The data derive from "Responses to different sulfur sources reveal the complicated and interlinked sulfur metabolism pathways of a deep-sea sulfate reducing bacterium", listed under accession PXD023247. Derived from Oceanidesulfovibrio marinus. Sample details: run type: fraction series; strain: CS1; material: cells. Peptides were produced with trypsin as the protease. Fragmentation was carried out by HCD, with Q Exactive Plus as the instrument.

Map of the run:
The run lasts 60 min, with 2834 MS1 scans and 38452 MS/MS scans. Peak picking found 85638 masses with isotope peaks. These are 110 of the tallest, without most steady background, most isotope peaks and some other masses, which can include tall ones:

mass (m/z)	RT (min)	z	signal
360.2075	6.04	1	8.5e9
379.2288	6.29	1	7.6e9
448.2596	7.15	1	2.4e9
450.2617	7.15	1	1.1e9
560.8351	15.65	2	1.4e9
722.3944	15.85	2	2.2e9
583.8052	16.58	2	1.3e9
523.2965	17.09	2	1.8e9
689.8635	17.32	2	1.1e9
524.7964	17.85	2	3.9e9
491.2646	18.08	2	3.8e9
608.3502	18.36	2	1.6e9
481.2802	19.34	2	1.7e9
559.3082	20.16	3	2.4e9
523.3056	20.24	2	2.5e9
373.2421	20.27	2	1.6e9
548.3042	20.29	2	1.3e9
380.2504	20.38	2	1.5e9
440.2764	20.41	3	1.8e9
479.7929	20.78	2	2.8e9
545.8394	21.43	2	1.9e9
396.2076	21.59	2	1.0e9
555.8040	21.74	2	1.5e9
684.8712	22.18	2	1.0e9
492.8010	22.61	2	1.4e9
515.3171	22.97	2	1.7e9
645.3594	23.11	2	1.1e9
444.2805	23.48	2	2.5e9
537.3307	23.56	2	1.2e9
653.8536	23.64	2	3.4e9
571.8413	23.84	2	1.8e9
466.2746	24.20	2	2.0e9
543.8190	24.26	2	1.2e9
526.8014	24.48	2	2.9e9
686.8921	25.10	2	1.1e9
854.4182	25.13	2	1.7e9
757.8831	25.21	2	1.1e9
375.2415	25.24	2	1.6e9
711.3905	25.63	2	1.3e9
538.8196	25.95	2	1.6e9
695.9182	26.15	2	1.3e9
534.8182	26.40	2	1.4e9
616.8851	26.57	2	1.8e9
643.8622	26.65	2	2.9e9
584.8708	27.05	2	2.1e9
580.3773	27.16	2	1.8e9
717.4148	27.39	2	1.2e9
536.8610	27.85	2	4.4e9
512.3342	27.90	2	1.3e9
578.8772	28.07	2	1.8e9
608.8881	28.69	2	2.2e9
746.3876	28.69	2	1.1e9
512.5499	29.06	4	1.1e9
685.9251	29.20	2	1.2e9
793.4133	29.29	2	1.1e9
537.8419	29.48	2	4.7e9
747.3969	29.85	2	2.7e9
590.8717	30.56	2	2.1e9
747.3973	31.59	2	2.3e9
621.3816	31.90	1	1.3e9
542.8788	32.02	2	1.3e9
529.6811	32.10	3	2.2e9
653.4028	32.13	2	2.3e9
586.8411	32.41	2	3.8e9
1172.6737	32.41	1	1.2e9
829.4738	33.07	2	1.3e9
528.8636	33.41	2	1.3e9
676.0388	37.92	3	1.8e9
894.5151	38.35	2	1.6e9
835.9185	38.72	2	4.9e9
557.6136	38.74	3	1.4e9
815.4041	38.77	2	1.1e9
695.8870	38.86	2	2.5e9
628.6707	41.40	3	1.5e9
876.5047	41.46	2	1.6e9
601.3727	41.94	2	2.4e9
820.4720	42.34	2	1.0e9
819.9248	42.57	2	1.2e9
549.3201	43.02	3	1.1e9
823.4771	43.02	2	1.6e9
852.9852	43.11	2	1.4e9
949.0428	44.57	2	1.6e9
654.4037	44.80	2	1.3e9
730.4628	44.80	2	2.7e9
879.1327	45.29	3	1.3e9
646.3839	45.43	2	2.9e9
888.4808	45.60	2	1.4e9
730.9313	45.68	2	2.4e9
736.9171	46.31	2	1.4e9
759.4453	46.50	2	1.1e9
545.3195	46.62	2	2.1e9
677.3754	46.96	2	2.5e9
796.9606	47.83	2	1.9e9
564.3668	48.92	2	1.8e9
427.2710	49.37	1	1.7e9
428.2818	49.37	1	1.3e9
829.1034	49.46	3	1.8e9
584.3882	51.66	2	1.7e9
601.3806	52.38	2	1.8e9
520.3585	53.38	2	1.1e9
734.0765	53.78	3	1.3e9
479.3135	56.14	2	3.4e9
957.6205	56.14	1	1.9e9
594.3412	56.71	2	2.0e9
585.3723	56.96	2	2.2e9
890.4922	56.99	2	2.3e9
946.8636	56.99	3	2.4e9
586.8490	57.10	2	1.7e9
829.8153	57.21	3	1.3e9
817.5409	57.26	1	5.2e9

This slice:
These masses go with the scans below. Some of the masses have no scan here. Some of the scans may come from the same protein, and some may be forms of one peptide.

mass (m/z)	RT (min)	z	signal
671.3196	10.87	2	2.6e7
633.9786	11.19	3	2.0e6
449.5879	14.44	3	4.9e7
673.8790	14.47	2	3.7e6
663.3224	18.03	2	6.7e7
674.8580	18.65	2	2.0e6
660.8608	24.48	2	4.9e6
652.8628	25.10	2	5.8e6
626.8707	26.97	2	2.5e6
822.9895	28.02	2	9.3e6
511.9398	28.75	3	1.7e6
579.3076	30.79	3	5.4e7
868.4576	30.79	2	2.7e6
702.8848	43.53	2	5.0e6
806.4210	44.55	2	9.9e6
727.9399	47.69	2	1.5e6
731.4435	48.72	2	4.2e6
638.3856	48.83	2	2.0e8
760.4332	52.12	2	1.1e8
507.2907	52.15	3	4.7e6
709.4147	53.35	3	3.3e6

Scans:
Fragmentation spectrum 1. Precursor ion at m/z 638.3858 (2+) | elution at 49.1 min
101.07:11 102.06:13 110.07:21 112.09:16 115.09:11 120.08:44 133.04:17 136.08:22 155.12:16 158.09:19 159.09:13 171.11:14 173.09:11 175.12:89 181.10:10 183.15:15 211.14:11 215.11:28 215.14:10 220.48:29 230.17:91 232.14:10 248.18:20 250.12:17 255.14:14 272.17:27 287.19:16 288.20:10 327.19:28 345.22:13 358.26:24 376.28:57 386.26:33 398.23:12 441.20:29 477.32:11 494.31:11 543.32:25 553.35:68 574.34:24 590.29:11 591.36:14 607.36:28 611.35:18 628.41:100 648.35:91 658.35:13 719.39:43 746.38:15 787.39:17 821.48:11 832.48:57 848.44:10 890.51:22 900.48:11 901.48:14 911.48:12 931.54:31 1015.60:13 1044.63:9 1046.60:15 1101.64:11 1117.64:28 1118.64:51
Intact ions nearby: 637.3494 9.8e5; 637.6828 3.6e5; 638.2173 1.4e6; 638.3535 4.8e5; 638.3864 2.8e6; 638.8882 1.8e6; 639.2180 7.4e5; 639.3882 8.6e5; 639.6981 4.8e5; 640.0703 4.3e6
Assignment: [+229.1629]-GVFDAIVLGR (99%)
Source protein: Universal stress protein (DQK91_04860, A0A6P1ZK66)
Fragment annotation: 175.12 [y1], 232.14 [y2], 345.22 [y3], 628.41 [y6], 890.51 [y8], 287.19 [b1], 386.26 [b2], 648.35 [b4], 719.39 [b5], 832.48 [b6], 931.54 [b7], 1044.63 [b8], 158.09 [y1-NH3], 215.11 [y2-NH3], 358.26 [a2], 112.09 [imm R-NH3], 120.08 [imm F], 230.17 [whole tag]

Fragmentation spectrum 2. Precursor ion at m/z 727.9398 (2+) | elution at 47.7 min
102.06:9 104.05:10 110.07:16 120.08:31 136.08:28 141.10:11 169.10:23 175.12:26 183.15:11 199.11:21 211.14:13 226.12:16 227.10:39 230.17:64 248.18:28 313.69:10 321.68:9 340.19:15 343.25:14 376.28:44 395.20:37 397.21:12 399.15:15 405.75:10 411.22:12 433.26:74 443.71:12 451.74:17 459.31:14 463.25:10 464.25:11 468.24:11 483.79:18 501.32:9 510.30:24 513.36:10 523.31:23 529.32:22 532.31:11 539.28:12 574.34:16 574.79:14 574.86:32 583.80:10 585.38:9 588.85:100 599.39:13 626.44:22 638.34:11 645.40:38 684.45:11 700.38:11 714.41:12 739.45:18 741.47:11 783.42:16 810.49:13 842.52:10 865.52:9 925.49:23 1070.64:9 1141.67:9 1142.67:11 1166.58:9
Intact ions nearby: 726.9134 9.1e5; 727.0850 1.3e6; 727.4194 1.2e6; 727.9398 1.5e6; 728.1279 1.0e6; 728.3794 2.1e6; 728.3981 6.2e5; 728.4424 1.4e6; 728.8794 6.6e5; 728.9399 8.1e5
Assignment: [+229.1629]-LALVN[+0.9840]DIIPTR (35%); or something else (65%)
Source protein: L,D-transpeptidase catalytic domain (E8L03_10390, A0ABX6NGZ4), if the peptide is right
Fragment annotation: 175.12 [y1], 599.39 [y5], 714.41 [y6], 343.25 [b1], 626.44 [b4], 741.47 [b5], 230.17 [whole tag]

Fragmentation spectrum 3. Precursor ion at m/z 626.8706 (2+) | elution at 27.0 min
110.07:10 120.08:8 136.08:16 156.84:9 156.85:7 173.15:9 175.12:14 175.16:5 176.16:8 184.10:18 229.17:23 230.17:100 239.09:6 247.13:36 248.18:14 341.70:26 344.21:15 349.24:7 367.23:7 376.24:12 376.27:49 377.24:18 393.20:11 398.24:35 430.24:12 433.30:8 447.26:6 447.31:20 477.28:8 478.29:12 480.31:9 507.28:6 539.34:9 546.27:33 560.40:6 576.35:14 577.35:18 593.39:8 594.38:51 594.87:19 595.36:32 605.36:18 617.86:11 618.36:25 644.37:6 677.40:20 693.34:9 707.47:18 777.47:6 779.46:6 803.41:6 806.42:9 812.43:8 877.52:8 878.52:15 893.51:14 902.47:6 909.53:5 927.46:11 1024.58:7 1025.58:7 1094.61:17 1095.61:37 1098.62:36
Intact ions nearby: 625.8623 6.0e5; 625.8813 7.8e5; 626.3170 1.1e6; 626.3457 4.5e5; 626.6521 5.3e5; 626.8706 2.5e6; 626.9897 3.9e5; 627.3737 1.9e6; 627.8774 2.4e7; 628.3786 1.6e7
Assignment: [+229.1629]-NSDFIAK[+229.1629] (99%)
Source protein: AsmA domain-containing protein (DQK91_00745, A0A6P1ZL13)
Fragment annotation: 376.27 [y1], 447.31 [y2], 560.40 [y3], 707.47 [y4], 909.53 [y6], 344.21 [b1], 546.27 [b3], 693.34 [b4], 806.42 [b5], 617.86 [precursor-H2O²⁺], 120.08 [imm F], 230.17 [whole tag]

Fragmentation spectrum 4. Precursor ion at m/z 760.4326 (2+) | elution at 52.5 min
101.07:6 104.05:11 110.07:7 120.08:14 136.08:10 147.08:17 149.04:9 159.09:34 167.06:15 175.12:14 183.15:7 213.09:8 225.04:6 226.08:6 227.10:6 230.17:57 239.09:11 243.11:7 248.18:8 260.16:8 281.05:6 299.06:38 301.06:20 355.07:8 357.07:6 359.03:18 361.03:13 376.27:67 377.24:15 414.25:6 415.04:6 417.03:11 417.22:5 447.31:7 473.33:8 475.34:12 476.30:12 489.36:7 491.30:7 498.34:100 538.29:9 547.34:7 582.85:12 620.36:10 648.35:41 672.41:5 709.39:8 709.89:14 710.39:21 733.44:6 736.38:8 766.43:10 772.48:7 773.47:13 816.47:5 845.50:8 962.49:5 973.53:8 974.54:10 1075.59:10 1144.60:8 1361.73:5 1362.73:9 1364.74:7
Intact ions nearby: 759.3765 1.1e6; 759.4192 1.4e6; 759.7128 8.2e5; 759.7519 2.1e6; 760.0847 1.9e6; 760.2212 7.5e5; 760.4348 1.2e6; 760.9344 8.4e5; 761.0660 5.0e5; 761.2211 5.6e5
Assignment: [+229.1629]-FVASFFTDK[+229.1629] (99%)
Source protein: Universal stress protein (DQK91_04860, A0A6P1ZK66)
Fragment annotation: 376.27 [y1], 491.30 [y2], 973.53 [y6], 377.24 [b1], 476.30 [b2], 547.34 [b3], 1144.60 [b8], 120.08 [imm F], 230.17 [whole tag]

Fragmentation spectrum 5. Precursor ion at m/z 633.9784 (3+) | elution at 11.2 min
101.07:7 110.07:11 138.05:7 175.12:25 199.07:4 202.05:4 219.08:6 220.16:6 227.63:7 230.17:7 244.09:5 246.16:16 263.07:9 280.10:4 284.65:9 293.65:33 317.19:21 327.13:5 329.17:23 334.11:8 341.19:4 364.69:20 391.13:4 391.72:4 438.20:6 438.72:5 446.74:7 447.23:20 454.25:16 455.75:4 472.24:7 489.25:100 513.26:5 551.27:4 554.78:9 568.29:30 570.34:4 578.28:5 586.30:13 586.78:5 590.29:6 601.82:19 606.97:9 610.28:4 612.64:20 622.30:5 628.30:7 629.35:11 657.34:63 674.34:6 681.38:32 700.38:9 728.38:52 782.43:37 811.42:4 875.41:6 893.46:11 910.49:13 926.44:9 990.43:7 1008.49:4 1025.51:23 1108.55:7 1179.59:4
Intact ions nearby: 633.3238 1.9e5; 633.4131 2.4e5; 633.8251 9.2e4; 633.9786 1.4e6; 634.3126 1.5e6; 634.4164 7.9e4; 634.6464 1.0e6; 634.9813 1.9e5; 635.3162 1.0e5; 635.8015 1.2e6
Assignment: [+229.1629]-GSDPAAM[+15.9949]DQTLNHAAR (99%)
Source protein: Universal stress protein (DQK91_04860, A0A6P1ZK66)
Fragment annotation: 175.12 [y1], 246.16 [y2], 317.19 [y3], 454.25 [y4], 227.63 [y4²⁺], 568.29 [y5], 284.65 [y5²⁺], 681.38 [y6], 341.19 [y6²⁺], 782.43 [y7], 391.72 [y7²⁺], 910.49 [y8], 455.75 [y8²⁺], 1025.51 [y9], 513.26 [y9²⁺], 586.78 [y10²⁺], 622.30 [y11²⁺], 489.25 [b3], 586.30 [b4], 657.34 [b5], 728.38 [b6], 875.41 [b7], 990.43 [b8], 551.27 [y5-NH3], 893.46 [y8-NH3], 446.74 [y8-H2O²⁺], 447.23 [y8-NH3²⁺], 1008.49 [y9-NH3], 1108.55 [y10-CH4SO], 554.78 [y10-CH4SO²⁺], 1179.59 [y11-CH4SO], 590.29 [y11-CH4SO²⁺], 926.44 [b8-CH4SO], 629.35 [a5], 700.38 [a6], 612.64 [precursor-CH4SO³⁺], 628.30 [precursor-NH3³⁺], 219.08 [int AM[+15.9949]], 244.09 [int DQ], 263.07 [int M[+15.9949]D], 334.11 [int AM[+15.9949]D], 391.13 [int M[+15.9949]DQ], 101.07 [imm Q], 110.07 [imm H], 230.17 [whole tag]

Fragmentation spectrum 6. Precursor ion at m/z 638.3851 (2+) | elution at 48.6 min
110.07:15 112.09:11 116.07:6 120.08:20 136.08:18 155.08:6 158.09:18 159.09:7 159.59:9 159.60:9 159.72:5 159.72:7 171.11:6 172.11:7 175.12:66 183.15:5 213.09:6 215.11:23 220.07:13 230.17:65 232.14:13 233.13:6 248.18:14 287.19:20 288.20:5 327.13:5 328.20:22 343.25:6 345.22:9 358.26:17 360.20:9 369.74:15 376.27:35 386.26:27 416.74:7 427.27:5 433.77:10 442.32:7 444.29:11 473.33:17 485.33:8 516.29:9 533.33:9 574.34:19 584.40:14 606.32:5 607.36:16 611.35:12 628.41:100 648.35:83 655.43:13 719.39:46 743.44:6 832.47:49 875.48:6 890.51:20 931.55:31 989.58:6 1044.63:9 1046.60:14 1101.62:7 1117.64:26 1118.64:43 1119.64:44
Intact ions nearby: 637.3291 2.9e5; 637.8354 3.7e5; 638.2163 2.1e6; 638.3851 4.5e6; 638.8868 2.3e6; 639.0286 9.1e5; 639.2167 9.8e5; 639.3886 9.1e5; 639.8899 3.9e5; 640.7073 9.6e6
The same precursor as scan 1. Recurring here: scan 1's b6, b7, b8, y1, y2, y3, y6 and y8.
Assignment: [+229.1629]-GVFDAIVLGR (99%)
Source protein: Universal stress protein (DQK91_04860, A0A6P1ZK66)
Fragment annotation: 175.12 [y1], 232.14 [y2], 345.22 [y3], 444.29 [y4], 628.41 [y6], 743.44 [y7], 890.51 [y8], 989.58 [y9], 287.19 [b1], 386.26 [b2], 533.33 [b3], 648.35 [b4], 719.39 [b5], 832.47 [b6], 931.55 [b7], 1044.63 [b8], 158.09 [y1-NH3], 215.11 [y2-NH3], 328.20 [y3-NH3], 427.27 [y4-NH3], 358.26 [a2], 171.11 [int LG], 112.09 [imm R-NH3], 120.08 [imm F], 230.17 [whole tag]

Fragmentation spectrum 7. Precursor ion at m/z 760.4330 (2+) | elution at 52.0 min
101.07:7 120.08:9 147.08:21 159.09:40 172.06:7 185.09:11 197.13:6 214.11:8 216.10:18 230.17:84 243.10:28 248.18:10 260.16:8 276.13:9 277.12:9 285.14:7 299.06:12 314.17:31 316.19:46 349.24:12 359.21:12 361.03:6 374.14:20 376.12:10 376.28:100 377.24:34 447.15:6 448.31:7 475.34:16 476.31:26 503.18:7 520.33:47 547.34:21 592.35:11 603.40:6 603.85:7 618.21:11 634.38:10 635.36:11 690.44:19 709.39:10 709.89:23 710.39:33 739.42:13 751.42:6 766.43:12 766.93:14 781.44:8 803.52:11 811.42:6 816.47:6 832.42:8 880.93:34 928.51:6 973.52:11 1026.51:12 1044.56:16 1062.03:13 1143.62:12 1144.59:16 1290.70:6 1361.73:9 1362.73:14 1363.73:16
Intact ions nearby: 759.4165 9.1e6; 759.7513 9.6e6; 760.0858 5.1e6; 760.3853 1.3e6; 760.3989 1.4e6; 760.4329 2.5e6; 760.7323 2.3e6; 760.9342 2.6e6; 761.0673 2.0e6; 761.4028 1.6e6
The same precursor as scan 4. Shared peaks include scan 4's b1, b2, b3, b8, y1 and y6.
Assignment: [+229.1629]-FVASFFTDK[+229.1629] (99%)
Source protein: Universal stress protein (DQK91_04860, A0A6P1ZK66)
Fragment annotation: 376.28 [y1], 592.35 [y3], 739.42 [y4], 973.52 [y6], 1044.56 [y7], 1143.62 [y8], 377.24 [b1], 476.31 [b2], 547.34 [b3], 634.38 [b4], 781.44 [b5], 928.51 [b6], 1144.59 [b8], 349.24 [a1], 448.31 [a2], 751.42 [precursor-H2O²⁺], 120.08 [imm F], 230.17 [whole tag]

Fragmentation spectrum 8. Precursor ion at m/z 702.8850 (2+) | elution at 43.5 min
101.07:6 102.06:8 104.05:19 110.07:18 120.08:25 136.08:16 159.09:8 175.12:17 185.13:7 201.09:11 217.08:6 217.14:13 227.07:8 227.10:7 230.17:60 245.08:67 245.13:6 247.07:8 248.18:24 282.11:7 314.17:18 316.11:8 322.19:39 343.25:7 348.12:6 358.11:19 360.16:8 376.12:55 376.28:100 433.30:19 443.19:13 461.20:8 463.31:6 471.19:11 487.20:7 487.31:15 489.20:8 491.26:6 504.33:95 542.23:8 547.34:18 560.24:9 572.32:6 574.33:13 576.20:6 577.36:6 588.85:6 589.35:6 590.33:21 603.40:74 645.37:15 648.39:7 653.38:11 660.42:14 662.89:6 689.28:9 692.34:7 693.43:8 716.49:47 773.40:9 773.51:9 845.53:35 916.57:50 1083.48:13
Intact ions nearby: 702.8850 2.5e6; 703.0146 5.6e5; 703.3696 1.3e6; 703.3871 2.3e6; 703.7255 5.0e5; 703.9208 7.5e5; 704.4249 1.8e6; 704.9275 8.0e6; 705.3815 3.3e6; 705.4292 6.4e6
Assignment: EDMIAELVQK[+229.1629] (99%)
Source protein: L,D-transpeptidase catalytic domain (E8L03_10390, A0ABX6NGZ4)
Fragment annotation: 376.28 [y1], 504.33 [y2], 603.40 [y3], 716.49 [y4], 845.53 [y5], 916.57 [y6], 245.08 [b2], 376.12 [b3], 489.20 [b4], 560.24 [b5], 689.28 [b6], 487.31 [y2-NH3], 227.07 [b2-H2O], 358.11 [b3-H2O], 471.19 [b4-H2O], 542.23 [b5-H2O], 102.06 [a1], 217.08 [a2], 348.12 [a3], 461.20 [a4], 185.13 [int IA], 201.09 [int AE], 217.14 [int MI-CO], 245.13 [int MI], 247.07 [int DM], 314.17 [int IAE], 360.16 [int DMI], 101.07 [imm Q], 104.05 [imm M], 230.17 [whole tag]

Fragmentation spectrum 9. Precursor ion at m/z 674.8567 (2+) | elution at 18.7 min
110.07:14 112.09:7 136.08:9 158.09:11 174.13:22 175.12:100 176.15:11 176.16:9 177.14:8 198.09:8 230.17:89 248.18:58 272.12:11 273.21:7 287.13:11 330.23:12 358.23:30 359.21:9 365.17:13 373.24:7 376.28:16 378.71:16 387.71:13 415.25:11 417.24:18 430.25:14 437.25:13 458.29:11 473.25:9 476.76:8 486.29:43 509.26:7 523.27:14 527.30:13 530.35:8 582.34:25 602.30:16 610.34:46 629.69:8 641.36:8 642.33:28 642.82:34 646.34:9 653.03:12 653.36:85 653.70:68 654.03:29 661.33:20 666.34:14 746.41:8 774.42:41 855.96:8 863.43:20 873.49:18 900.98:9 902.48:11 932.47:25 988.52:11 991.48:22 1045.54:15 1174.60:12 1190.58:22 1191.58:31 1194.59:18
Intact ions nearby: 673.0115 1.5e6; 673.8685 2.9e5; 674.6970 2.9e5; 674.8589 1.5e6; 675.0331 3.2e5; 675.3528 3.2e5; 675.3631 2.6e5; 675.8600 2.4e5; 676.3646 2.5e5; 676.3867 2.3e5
Assignment: [+229.1629]-QGAPYGEIER (99%)
Source protein: Bifunctional uridylyltransferase/uridylyl-removing enzyme (glnD, A0ABX6NGX4)
Fragment annotation: 175.12 [y1], 417.24 [y3], 863.43 [y7], 991.48 [y9], 358.23 [b1], 415.25 [b2], 486.29 [b3], 746.41 [b5], 932.47 [b7], 1045.54 [b8], 1174.60 [b9], 158.09 [y1-NH3], 287.13 [y2-NH3], 330.23 [a1], 458.29 [a3], 666.34 [precursor-NH3²⁺], 112.09 [imm R-NH3], 136.08 [imm Y], 230.17 [whole tag]

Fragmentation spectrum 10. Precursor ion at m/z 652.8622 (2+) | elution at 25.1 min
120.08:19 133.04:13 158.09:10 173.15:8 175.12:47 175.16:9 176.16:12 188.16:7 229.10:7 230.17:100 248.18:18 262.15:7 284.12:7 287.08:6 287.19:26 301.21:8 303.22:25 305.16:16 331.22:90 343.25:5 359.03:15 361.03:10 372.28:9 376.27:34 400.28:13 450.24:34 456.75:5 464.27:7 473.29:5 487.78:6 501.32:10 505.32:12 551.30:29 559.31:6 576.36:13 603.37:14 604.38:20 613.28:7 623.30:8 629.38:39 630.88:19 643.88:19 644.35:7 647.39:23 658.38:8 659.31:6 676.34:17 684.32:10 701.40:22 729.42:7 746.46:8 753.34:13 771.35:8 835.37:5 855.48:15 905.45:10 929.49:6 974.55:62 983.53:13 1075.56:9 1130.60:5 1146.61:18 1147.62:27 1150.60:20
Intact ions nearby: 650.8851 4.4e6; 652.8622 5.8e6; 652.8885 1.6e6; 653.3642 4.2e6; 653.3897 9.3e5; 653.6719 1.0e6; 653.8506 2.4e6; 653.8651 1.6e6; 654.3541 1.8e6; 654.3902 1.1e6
Assignment: [+229.1629]-GLTQPEGAFR (99%)
Source protein: Methyltransferase small domain-containing protein (E8L03_10165, A0ABX6NHQ7)
Fragment annotation: 175.12 [y1], 450.24 [y4], 676.34 [y6], 905.45 [y8], 287.19 [b1], 400.28 [b2], 501.32 [b3], 629.38 [b4], 855.48 [b6], 983.53 [b8], 1130.60 [b9], 158.09 [y1-NH3], 305.16 [y2-NH3], 659.31 [y6-NH3], 372.28 [a2], 644.35 [precursor-NH3²⁺], 284.12 [int PEG], 120.08 [imm F], 230.17 [whole tag]
Likely co-fragmented peptide: [+229.1629]-TPMVAAEK[+229.1629] [z=2] - 376.27 [y1], 505.32 [y2], 559.31 [b3], 576.36 [y3], 647.39 [y4], 658.38 [b4], 729.42 [b5], 746.46 [y5], 929.49 [b7], 974.55 [y7]

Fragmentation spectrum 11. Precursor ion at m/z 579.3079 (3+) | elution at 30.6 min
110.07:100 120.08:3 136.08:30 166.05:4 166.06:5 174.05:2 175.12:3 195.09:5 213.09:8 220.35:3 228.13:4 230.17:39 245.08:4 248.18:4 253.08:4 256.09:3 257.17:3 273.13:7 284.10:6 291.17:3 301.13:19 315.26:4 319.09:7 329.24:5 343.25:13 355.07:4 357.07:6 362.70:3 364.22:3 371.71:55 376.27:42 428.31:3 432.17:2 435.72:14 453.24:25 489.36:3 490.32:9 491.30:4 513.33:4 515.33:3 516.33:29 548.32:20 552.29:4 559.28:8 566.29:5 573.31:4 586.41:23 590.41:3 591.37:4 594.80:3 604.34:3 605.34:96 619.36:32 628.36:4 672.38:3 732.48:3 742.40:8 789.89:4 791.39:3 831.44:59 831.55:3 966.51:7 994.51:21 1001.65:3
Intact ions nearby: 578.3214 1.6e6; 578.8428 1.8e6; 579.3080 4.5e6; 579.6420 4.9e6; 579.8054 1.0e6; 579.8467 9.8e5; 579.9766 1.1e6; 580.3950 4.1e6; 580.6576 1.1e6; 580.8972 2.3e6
Assignment: [+229.1629]-LFEPDYHGGDK[+229.1629] (99%)
Source protein: L,D-transpeptidase catalytic domain (E8L03_10390, A0ABX6NGZ4)
Fragment annotation: 376.27 [y1], 491.30 [y2], 548.32 [y3], 605.34 [y4], 742.40 [y5], 371.71 [y5²⁺], 453.24 [y6²⁺], 559.28 [y8²⁺], 343.25 [b1], 490.32 [b2], 619.36 [b3], 831.44 [b5], 994.51 [b6], 566.29 [b7²⁺], 594.80 [b8²⁺], 362.70 [y5-H2O²⁺], 315.26 [a1], 591.37 [a3], 966.51 [a6], 573.31 [precursor-H2O³⁺], 195.09 [int HG], 213.09 [int PD], 273.13 [int YH-CO], 301.13 [int YH], 110.07 [imm H], 120.08 [imm F], 136.08 [imm Y], 230.17 [whole tag]

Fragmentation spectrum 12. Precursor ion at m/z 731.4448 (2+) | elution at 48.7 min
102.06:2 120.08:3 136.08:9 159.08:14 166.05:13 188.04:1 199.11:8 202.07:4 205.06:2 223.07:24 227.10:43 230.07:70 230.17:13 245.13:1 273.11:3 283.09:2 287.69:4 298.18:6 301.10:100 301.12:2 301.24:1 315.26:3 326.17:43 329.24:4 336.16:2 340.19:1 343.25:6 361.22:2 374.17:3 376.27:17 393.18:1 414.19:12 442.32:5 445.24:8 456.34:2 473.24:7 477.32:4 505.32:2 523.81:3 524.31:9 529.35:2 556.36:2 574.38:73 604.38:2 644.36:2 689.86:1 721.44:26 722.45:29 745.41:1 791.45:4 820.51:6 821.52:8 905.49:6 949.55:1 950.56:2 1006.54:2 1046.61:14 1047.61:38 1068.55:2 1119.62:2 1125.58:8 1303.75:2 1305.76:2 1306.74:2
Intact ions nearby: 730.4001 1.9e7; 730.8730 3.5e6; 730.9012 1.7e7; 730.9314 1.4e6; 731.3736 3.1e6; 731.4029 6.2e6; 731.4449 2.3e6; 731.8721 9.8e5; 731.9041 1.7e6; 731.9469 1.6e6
Assignment: [+229.1629]-LLC[+57.0215]ELVEK[+229.1629] (90%)
Source protein: Bifunctional uridylyltransferase/uridylyl-removing enzyme (glnD, A0ABX6NGX4)
Fragment annotation: 376.27 [y1], 505.32 [y2], 604.38 [y3], 1006.54 [y6], 1119.62 [y7], 343.25 [b1], 456.34 [b2], 745.41 [b4], 315.26 [a1], 102.06 [imm E], 230.17 [whole tag]

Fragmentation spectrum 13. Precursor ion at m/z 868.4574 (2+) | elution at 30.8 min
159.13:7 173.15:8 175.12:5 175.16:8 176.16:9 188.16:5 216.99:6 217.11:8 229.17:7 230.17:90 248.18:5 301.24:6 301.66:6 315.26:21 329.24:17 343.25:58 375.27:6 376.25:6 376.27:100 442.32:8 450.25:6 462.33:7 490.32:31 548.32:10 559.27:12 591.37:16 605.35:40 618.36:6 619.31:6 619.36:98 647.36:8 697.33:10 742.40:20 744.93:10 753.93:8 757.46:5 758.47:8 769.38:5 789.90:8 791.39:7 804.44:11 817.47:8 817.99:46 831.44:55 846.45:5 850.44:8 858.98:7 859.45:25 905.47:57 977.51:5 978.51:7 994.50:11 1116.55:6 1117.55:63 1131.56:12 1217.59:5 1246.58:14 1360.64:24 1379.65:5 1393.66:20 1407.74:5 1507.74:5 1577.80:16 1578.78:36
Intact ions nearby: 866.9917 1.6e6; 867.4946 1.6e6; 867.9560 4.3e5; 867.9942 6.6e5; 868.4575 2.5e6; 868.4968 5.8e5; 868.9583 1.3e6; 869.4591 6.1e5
The same neutral mass as scan 11, in a different charge state and at about the same time. The peaks in common include that scan's b3, b5, b6, y1, y3, y4, y5 and y8²⁺.
Assignment: [+229.1629]-LFEPDYHGGDK[+229.1629] (99%)
Source protein: L,D-transpeptidase catalytic domain (E8L03_10390, A0ABX6NGZ4)
Fragment annotation: 376.27 [y1], 548.32 [y3], 605.35 [y4], 742.40 [y5], 905.47 [y6], 1117.55 [y8], 559.27 [y8²⁺], 1246.58 [y9], 1393.66 [y10], 697.33 [y10²⁺], 343.25 [b1], 490.32 [b2], 619.36 [b3], 831.44 [b5], 994.50 [b6], 1131.56 [b7], 1360.64 [b10], 315.26 [a1], 462.33 [a2], 591.37 [a3], 859.45 [precursor-H2O²⁺], 230.17 [whole tag]

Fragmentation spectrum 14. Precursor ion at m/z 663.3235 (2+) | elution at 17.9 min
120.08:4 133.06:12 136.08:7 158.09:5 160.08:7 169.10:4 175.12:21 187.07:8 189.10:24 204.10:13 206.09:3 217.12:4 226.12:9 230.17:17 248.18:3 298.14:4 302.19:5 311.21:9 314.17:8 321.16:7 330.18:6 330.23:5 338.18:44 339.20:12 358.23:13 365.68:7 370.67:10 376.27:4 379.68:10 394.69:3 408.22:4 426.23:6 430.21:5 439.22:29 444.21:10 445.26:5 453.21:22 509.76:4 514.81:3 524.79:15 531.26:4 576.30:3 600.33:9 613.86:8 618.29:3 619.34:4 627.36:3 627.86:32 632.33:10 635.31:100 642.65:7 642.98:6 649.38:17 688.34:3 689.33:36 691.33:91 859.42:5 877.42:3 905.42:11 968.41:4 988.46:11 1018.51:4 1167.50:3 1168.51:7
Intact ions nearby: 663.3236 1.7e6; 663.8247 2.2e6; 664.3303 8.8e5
Assignment: [+229.1629]-QSMDPAEYR (99%)
Source protein: L,D-transpeptidase catalytic domain (E8L03_10390, A0ABX6NGZ4)
Fragment annotation: 175.12 [y1], 338.18 [y2], 635.31 [y5], 968.41 [y8], 358.23 [b1], 445.26 [b2], 576.30 [b3], 691.33 [b4], 859.42 [b6], 988.46 [b7], 158.09 [y1-NH3], 321.16 [y2-NH3], 618.29 [y5-NH3], 330.23 [a1], 169.10 [int PA], 298.14 [int PAE], 136.08 [imm Y], 230.17 [whole tag]

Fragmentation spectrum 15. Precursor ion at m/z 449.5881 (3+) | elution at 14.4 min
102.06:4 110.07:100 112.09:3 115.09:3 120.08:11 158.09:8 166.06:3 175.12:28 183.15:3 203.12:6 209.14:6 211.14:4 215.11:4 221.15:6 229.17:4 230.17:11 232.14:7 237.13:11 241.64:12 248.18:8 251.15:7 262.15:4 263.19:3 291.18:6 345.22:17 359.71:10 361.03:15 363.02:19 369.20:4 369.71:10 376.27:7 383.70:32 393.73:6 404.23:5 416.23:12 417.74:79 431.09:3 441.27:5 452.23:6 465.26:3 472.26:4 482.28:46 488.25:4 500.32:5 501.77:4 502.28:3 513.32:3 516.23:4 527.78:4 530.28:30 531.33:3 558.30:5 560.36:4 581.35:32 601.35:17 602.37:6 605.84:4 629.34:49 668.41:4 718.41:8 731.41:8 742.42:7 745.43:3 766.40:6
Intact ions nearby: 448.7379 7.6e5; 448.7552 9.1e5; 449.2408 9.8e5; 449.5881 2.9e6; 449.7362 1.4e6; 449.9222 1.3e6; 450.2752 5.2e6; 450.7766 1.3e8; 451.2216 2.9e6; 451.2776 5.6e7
Assignment: [+229.1629]-ADNVHVHLGR (99%)
Source protein: L,D-transpeptidase catalytic domain (E8L03_10390, A0ABX6NGZ4)
Fragment annotation: 175.12 [y1], 232.14 [y2], 345.22 [y3], 482.28 [y4], 241.64 [y4²⁺], 581.35 [y5], 291.18 [y5²⁺], 718.41 [y6], 359.71 [y6²⁺], 416.23 [b2], 530.28 [b3], 629.34 [b4], 766.40 [b5], 383.70 [b5²⁺], 501.77 [b7²⁺], 158.09 [y1-NH3], 215.11 [y2-NH3], 465.26 [y4-NH3], 502.28 [a3], 601.35 [a4], 209.14 [int VH-CO], 237.13 [int VH], 251.15 [int HL], 110.07 [imm H], 112.09 [imm R-NH3], 230.17 [whole tag]
Likely co-fragmented peptide: [+229.1629]-LTSAEVM[+15.9949]GHR [z=3] - 369.20 [y3], 516.23 [y4], 531.33 [b3], 602.37 [b4], 731.41 [b5]

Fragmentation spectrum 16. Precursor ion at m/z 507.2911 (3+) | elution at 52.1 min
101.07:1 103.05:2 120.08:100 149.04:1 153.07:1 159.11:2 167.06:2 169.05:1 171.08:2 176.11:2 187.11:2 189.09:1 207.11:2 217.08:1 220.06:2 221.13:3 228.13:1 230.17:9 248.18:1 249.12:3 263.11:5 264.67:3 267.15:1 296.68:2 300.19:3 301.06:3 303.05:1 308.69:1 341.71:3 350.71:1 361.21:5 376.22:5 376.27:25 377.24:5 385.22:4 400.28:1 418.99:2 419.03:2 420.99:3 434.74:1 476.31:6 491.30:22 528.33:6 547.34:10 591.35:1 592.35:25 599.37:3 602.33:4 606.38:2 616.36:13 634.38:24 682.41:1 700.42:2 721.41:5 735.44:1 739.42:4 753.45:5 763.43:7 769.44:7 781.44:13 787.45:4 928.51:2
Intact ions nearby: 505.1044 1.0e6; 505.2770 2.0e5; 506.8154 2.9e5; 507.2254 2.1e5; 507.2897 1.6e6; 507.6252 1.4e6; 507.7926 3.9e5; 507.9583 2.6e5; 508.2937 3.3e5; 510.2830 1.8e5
The same neutral mass as scan 7, in a different charge state and at about the same time. The peaks in common include scan 7's b2, b3, b4, b5, b6, y1, y3 and y4.
Assignment: [+229.1629]-FVASFFTDK[+229.1629] (99%)
Source protein: Universal stress protein (DQK91_04860, A0A6P1ZK66)
Fragment annotation: 376.27 [y1], 491.30 [y2], 592.35 [y3], 296.68 [y3²⁺], 739.42 [y4], 377.24 [b1], 476.31 [b2], 547.34 [b3], 634.38 [b4], 781.44 [b5], 928.51 [b6], 721.41 [y4-H2O], 361.21 [y4-H2O²⁺], 434.74 [y5-H2O²⁺], 616.36 [b4-H2O], 763.43 [b5-H2O], 606.38 [a4], 753.45 [a5], 189.09 [int TD-CO], 217.08 [int TD], 221.13 [int FT-CO], 249.12 [int FT], 120.08 [imm F], 230.17 [whole tag]

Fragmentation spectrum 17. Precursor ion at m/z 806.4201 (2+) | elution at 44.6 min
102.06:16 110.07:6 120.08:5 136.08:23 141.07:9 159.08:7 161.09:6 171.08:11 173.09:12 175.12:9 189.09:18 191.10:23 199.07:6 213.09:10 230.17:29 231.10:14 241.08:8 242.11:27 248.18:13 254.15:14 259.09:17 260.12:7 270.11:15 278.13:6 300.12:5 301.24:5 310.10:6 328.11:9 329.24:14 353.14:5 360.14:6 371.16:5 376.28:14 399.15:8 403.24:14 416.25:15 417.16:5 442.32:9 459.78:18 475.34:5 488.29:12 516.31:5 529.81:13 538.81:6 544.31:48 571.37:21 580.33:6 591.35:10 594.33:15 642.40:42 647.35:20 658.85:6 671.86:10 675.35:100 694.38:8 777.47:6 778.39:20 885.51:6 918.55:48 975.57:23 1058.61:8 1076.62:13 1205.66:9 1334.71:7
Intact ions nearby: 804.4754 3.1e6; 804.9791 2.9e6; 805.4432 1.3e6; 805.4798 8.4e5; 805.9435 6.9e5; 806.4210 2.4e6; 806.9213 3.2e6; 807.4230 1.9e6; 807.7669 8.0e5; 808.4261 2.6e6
Assignment: [+229.1629]-VIEAYLGTEESTA (99%)
Source protein: ABC transporter ATP-binding protein (E8L03_13480, A0ABX6NGW8)
Fragment annotation: 191.10 [y2], 278.13 [y3], 329.24 [b1], 442.32 [b2], 571.37 [b3], 642.40 [b4], 918.55 [b6], 975.57 [b7], 1076.62 [b8], 1205.66 [b9], 1334.71 [b10], 173.09 [y2-H2O], 260.12 [y3-H2O], 1058.61 [b8-H2O], 301.24 [a1], 360.14 [int TEE], 417.16 [int GTEE], 102.06 [imm E], 136.08 [imm Y], 230.17 [whole tag]

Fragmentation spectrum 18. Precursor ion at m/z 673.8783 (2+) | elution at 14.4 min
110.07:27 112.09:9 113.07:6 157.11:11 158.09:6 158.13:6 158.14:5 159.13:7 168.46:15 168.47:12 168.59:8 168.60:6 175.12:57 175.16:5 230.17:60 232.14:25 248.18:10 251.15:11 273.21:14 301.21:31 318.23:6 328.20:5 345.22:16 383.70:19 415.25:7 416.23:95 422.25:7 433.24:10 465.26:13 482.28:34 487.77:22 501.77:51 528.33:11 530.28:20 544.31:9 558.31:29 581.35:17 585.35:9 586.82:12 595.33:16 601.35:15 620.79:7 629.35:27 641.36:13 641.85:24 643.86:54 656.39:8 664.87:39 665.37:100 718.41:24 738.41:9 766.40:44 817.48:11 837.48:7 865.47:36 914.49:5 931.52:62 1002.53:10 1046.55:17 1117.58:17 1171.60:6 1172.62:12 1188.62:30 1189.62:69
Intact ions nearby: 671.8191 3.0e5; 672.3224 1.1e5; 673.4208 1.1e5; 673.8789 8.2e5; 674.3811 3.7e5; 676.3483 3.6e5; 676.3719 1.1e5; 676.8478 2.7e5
Same neutral mass as scan 15, at another charge and at about the same time. Shared peaks include scan 15's b5²⁺, b7²⁺, y1, y2, y3, y4, y5 and y6.
Assignment: [+229.1629]-ADNVHVHLGR (99%)
Source protein: L,D-transpeptidase catalytic domain (E8L03_10390, A0ABX6NGZ4)
Fragment annotation: 175.12 [y1], 232.14 [y2], 345.22 [y3], 482.28 [y4], 581.35 [y5], 718.41 [y6], 817.48 [y7], 931.52 [y8], 1046.55 [y9], 301.21 [b1], 416.23 [b2], 530.28 [b3], 629.35 [b4], 766.40 [b5], 383.70 [b5²⁺], 865.47 [b6], 433.24 [b6²⁺], 1002.53 [b7], 501.77 [b7²⁺], 558.31 [b8²⁺], 586.82 [b9²⁺], 157.11 [y1-H2O], 158.09 [y1-NH3], 328.20 [y3-NH3], 465.26 [y4-NH3], 914.49 [y8-NH3], 273.21 [a1], 601.35 [a4], 738.41 [a5], 837.48 [a6], 664.87 [precursor-H2O²⁺], 665.37 [precursor-NH3²⁺], 251.15 [int HL], 110.07 [imm H], 112.09 [imm R-NH3], 230.17 [whole tag]

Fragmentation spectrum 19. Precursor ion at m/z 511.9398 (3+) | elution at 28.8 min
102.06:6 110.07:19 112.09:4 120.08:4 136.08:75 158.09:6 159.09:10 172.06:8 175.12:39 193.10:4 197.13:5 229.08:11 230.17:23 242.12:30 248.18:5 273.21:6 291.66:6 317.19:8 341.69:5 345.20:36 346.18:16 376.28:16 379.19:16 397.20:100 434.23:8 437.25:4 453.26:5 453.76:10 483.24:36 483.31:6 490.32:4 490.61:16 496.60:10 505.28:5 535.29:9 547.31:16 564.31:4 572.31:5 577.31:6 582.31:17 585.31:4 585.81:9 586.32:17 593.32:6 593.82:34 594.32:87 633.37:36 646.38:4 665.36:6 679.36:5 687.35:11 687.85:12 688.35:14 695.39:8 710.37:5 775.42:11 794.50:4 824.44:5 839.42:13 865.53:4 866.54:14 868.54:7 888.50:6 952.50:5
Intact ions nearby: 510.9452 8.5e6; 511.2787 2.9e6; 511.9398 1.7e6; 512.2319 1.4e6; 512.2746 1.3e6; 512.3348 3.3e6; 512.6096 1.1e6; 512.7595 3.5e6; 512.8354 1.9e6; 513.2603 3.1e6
Assignment: [+229.1629]-GM[+15.9949]LYELVHGNR (99%)
Source protein: ABC transporter ATP-binding protein (DQK91_04925, A0A6P1ZK92)
Fragment annotation: 175.12 [y1], 346.18 [y3], 483.24 [y4], 242.12 [y4²⁺], 582.31 [y5], 291.66 [y5²⁺], 695.39 [y6], 824.44 [y7], 434.23 [b2], 547.31 [b3], 710.37 [b4], 839.42 [b5], 952.50 [b6], 158.09 [y1-NH3], 483.31 [b3-CH4SO], 646.38 [b4-CH4SO], 775.42 [b5-CH4SO], 888.50 [b6-CH4SO], 585.81 [b8-H2O²⁺], 490.61 [precursor-CH4SO³⁺], 102.06 [imm E], 110.07 [imm H], 112.09 [imm R-NH3], 136.08 [imm Y], 230.17 [whole tag]

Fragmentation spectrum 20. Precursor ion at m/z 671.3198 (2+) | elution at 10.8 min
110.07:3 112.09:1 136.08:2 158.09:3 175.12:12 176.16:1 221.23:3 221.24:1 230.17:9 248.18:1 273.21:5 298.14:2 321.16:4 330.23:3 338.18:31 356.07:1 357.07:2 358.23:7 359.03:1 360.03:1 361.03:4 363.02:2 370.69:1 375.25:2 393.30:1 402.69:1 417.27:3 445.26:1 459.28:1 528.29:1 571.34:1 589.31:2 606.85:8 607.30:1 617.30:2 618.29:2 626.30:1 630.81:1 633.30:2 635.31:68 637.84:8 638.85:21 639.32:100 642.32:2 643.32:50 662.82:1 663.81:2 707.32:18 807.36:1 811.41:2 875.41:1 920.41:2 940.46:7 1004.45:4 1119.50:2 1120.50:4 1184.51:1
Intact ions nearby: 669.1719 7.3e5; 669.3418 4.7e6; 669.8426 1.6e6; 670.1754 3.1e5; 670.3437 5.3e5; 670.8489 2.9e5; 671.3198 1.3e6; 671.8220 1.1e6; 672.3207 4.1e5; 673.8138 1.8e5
Compared with scan 14, the neutral mass is about 15.99 Da heavier. Shared peaks include that scan's b1, b2, y1, y2 and y5. Shifted by that mass: scan 14's b4 to 707.32, b6 to 875.41, b7 to 1004.45.
Assignment: [+229.1629]-QSM[+15.9949]DPAEYR (99%)
Source protein: L,D-transpeptidase catalytic domain (E8L03_10390, A0ABX6NGZ4)
Fragment annotation: 175.12 [y1], 338.18 [y2], 635.31 [y5], 358.23 [b1], 445.26 [b2], 707.32 [b4], 875.41 [b6], 1004.45 [b7], 158.09 [y1-NH3], 321.16 [y2-NH3], 617.30 [y5-H2O], 618.29 [y5-NH3], 920.41 [y8-CH4SO], 528.29 [b3-CH4SO], 643.32 [b4-CH4SO], 811.41 [b6-CH4SO], 940.46 [b7-CH4SO], 330.23 [a1], 417.27 [a2], 639.32 [precursor-CH4SO²⁺], 298.14 [int PAE], 112.09 [imm R-NH3], 136.08 [imm Y], 230.17 [whole tag]

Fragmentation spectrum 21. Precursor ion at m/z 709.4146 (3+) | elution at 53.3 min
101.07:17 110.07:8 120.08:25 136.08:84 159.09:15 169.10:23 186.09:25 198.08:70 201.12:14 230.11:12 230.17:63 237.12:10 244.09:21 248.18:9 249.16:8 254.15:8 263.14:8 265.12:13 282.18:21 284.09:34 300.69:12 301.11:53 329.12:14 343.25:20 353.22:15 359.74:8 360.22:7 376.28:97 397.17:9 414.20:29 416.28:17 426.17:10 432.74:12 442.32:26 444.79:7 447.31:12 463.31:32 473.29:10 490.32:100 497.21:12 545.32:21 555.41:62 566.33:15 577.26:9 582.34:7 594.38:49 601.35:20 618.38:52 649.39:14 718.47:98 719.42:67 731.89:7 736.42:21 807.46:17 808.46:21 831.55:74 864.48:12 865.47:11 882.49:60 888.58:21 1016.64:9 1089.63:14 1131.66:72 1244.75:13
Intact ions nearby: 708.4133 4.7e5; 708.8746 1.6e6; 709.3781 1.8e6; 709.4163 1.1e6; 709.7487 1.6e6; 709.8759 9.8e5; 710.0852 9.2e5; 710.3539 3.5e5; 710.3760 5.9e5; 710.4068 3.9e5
Assignment: [+229.1629]-LVLYLGQDIYTQNK[+229.1629] (99%)
Source protein: Type II secretion system protein (DQK91_00625, A0A6P1ZL00)
Fragment annotation: 376.28 [y1], 490.32 [y2], 618.38 [y3], 719.42 [y4], 360.22 [y4²⁺], 882.49 [y5], 343.25 [b1], 442.32 [b2], 555.41 [b3], 718.47 [b4], 831.55 [b5], 888.58 [b6], 1016.64 [b7], 1131.66 [b8], 1244.75 [b9], 473.29 [y2-NH3], 601.35 [y3-NH3], 864.48 [y5-H2O], 432.74 [y5-H2O²⁺], 186.09 [int GQ], 230.11 [int TQ], 237.12 [int YT-CO], 244.09 [int QD], 265.12 [int YT], 301.11 [int GQD], 414.20 [int LGQD], 101.07 [imm Q], 136.08 [imm Y], 230.17 [whole tag]

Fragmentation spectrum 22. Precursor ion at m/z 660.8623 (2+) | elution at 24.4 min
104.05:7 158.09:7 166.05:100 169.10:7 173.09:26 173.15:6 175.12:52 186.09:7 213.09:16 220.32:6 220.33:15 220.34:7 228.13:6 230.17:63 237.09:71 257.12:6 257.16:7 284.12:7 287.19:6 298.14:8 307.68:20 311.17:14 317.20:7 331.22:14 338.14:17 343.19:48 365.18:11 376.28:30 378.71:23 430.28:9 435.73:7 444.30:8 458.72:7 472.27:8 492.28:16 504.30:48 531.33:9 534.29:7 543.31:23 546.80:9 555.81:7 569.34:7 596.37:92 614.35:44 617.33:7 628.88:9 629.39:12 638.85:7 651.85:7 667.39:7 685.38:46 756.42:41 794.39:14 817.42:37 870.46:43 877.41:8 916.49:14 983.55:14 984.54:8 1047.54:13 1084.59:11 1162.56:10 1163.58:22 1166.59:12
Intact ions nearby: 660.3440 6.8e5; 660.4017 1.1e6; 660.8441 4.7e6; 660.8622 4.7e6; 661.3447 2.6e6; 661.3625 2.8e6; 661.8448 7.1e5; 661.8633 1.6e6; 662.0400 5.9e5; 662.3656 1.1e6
Assignment: [+229.1629]-TLSGGGDVMVR (99%)
Source protein: AsmA domain-containing protein (DQK91_00745, A0A6P1ZL13)
Fragment annotation: 175.12 [y1], 504.30 [y4], 877.41 [y9], 331.22 [b1], 444.30 [b2], 531.33 [b3], 817.42 [b7], 916.49 [b8], 1047.54 [b9], 158.09 [y1-NH3], 257.16 [y2-NH3], 651.85 [precursor-H2O²⁺], 104.05 [imm M], 230.17 [whole tag]

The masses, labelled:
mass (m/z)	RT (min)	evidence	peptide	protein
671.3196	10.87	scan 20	[+229.1629]-QSM[+15.9949]DPAEYR	L,D-transpeptidase catalytic domain (A0ABX6NGZ4)
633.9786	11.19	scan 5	[+229.1629]-GSDPAAM[+15.9949]DQTLNHAAR	Universal stress protein (A0A6P1ZK66)
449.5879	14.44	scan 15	[+229.1629]-ADNVHVHLGR	L,D-transpeptidase catalytic domain (A0ABX6NGZ4)
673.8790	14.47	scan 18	[+229.1629]-ADNVHVHLGR	L,D-transpeptidase catalytic domain (A0ABX6NGZ4)
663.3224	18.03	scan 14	[+229.1629]-QSMDPAEYR	L,D-transpeptidase catalytic domain (A0ABX6NGZ4)
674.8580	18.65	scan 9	[+229.1629]-QGAPYGEIER	glnD
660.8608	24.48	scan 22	[+229.1629]-TLSGGGDVMVR	AsmA domain-containing protein (A0A6P1ZL13)
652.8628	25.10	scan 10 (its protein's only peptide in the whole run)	[+229.1629]-GLTQPEGAFR	Methyltransferase small domain-containing protein (A0ABX6NHQ7) (rests on one peptide)
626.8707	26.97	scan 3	[+229.1629]-NSDFIAK[+229.1629]	AsmA domain-containing protein (A0A6P1ZL13)
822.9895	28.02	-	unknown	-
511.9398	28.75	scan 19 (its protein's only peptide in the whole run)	[+229.1629]-GM[+15.9949]LYELVHGNR	ABC transporter ATP-binding protein (A0A6P1ZK92) (rests on one peptide)
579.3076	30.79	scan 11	[+229.1629]-LFEPDYHGGDK[+229.1629]	L,D-transpeptidase catalytic domain (A0ABX6NGZ4)
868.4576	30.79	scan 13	[+229.1629]-LFEPDYHGGDK[+229.1629]	L,D-transpeptidase catalytic domain (A0ABX6NGZ4)
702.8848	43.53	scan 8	EDMIAELVQK[+229.1629]	L,D-transpeptidase catalytic domain (A0ABX6NGZ4)
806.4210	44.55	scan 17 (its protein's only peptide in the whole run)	[+229.1629]-VIEAYLGTEESTA	ABC transporter ATP-binding protein (A0ABX6NGW8) (rests on one peptide)
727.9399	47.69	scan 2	[+229.1629]-LALVN[+0.9840]DIIPTR (only a guess)	L,D-transpeptidase catalytic domain (A0ABX6NGZ4), if the peptide is right
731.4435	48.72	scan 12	[+229.1629]-LLC[+57.0215]ELVEK[+229.1629]	glnD
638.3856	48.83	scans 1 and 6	[+229.1629]-GVFDAIVLGR	Universal stress protein (A0A6P1ZK66)
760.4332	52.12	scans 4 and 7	[+229.1629]-FVASFFTDK[+229.1629]	Universal stress protein (A0A6P1ZK66)
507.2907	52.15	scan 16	[+229.1629]-FVASFFTDK[+229.1629]	Universal stress protein (A0A6P1ZK66)
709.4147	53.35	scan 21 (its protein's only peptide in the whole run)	[+229.1629]-LVLYLGQDIYTQNK[+229.1629]	Type II secretion system protein (A0A6P1ZL00) (rests on one peptide)

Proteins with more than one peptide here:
- Scans 1, 4, 5, 6, 7 and 16: 3 peptides of Universal stress protein (DQK91_04860, A0A6P1ZK66). These scans cover residues 21-29, 93-102 and 180-195 of its 270 residues.
- Scans 3 and 22: 2 peptides of AsmA domain-containing protein (DQK91_00745, A0A6P1ZL13). These scans cover residues 926-936 and 997-1003 of its 1106 residues.
- Scans 8, 11, 13, 14, 15, 18 and 20: 4 peptides of L,D-transpeptidase catalytic domain (E8L03_10390, A0ABX6NGZ4). These scans cover residues 87-96, 122-131, 162-170 and 517-527 of its 567 residues. Scan 2 may belong here too.
- Scans 9 and 12: 2 peptides of Bifunctional uridylyltransferase/uridylyl-removing enzyme (glnD, A0ABX6NGX4). These scans cover residues 519-528 and 593-600 of its 899 residues.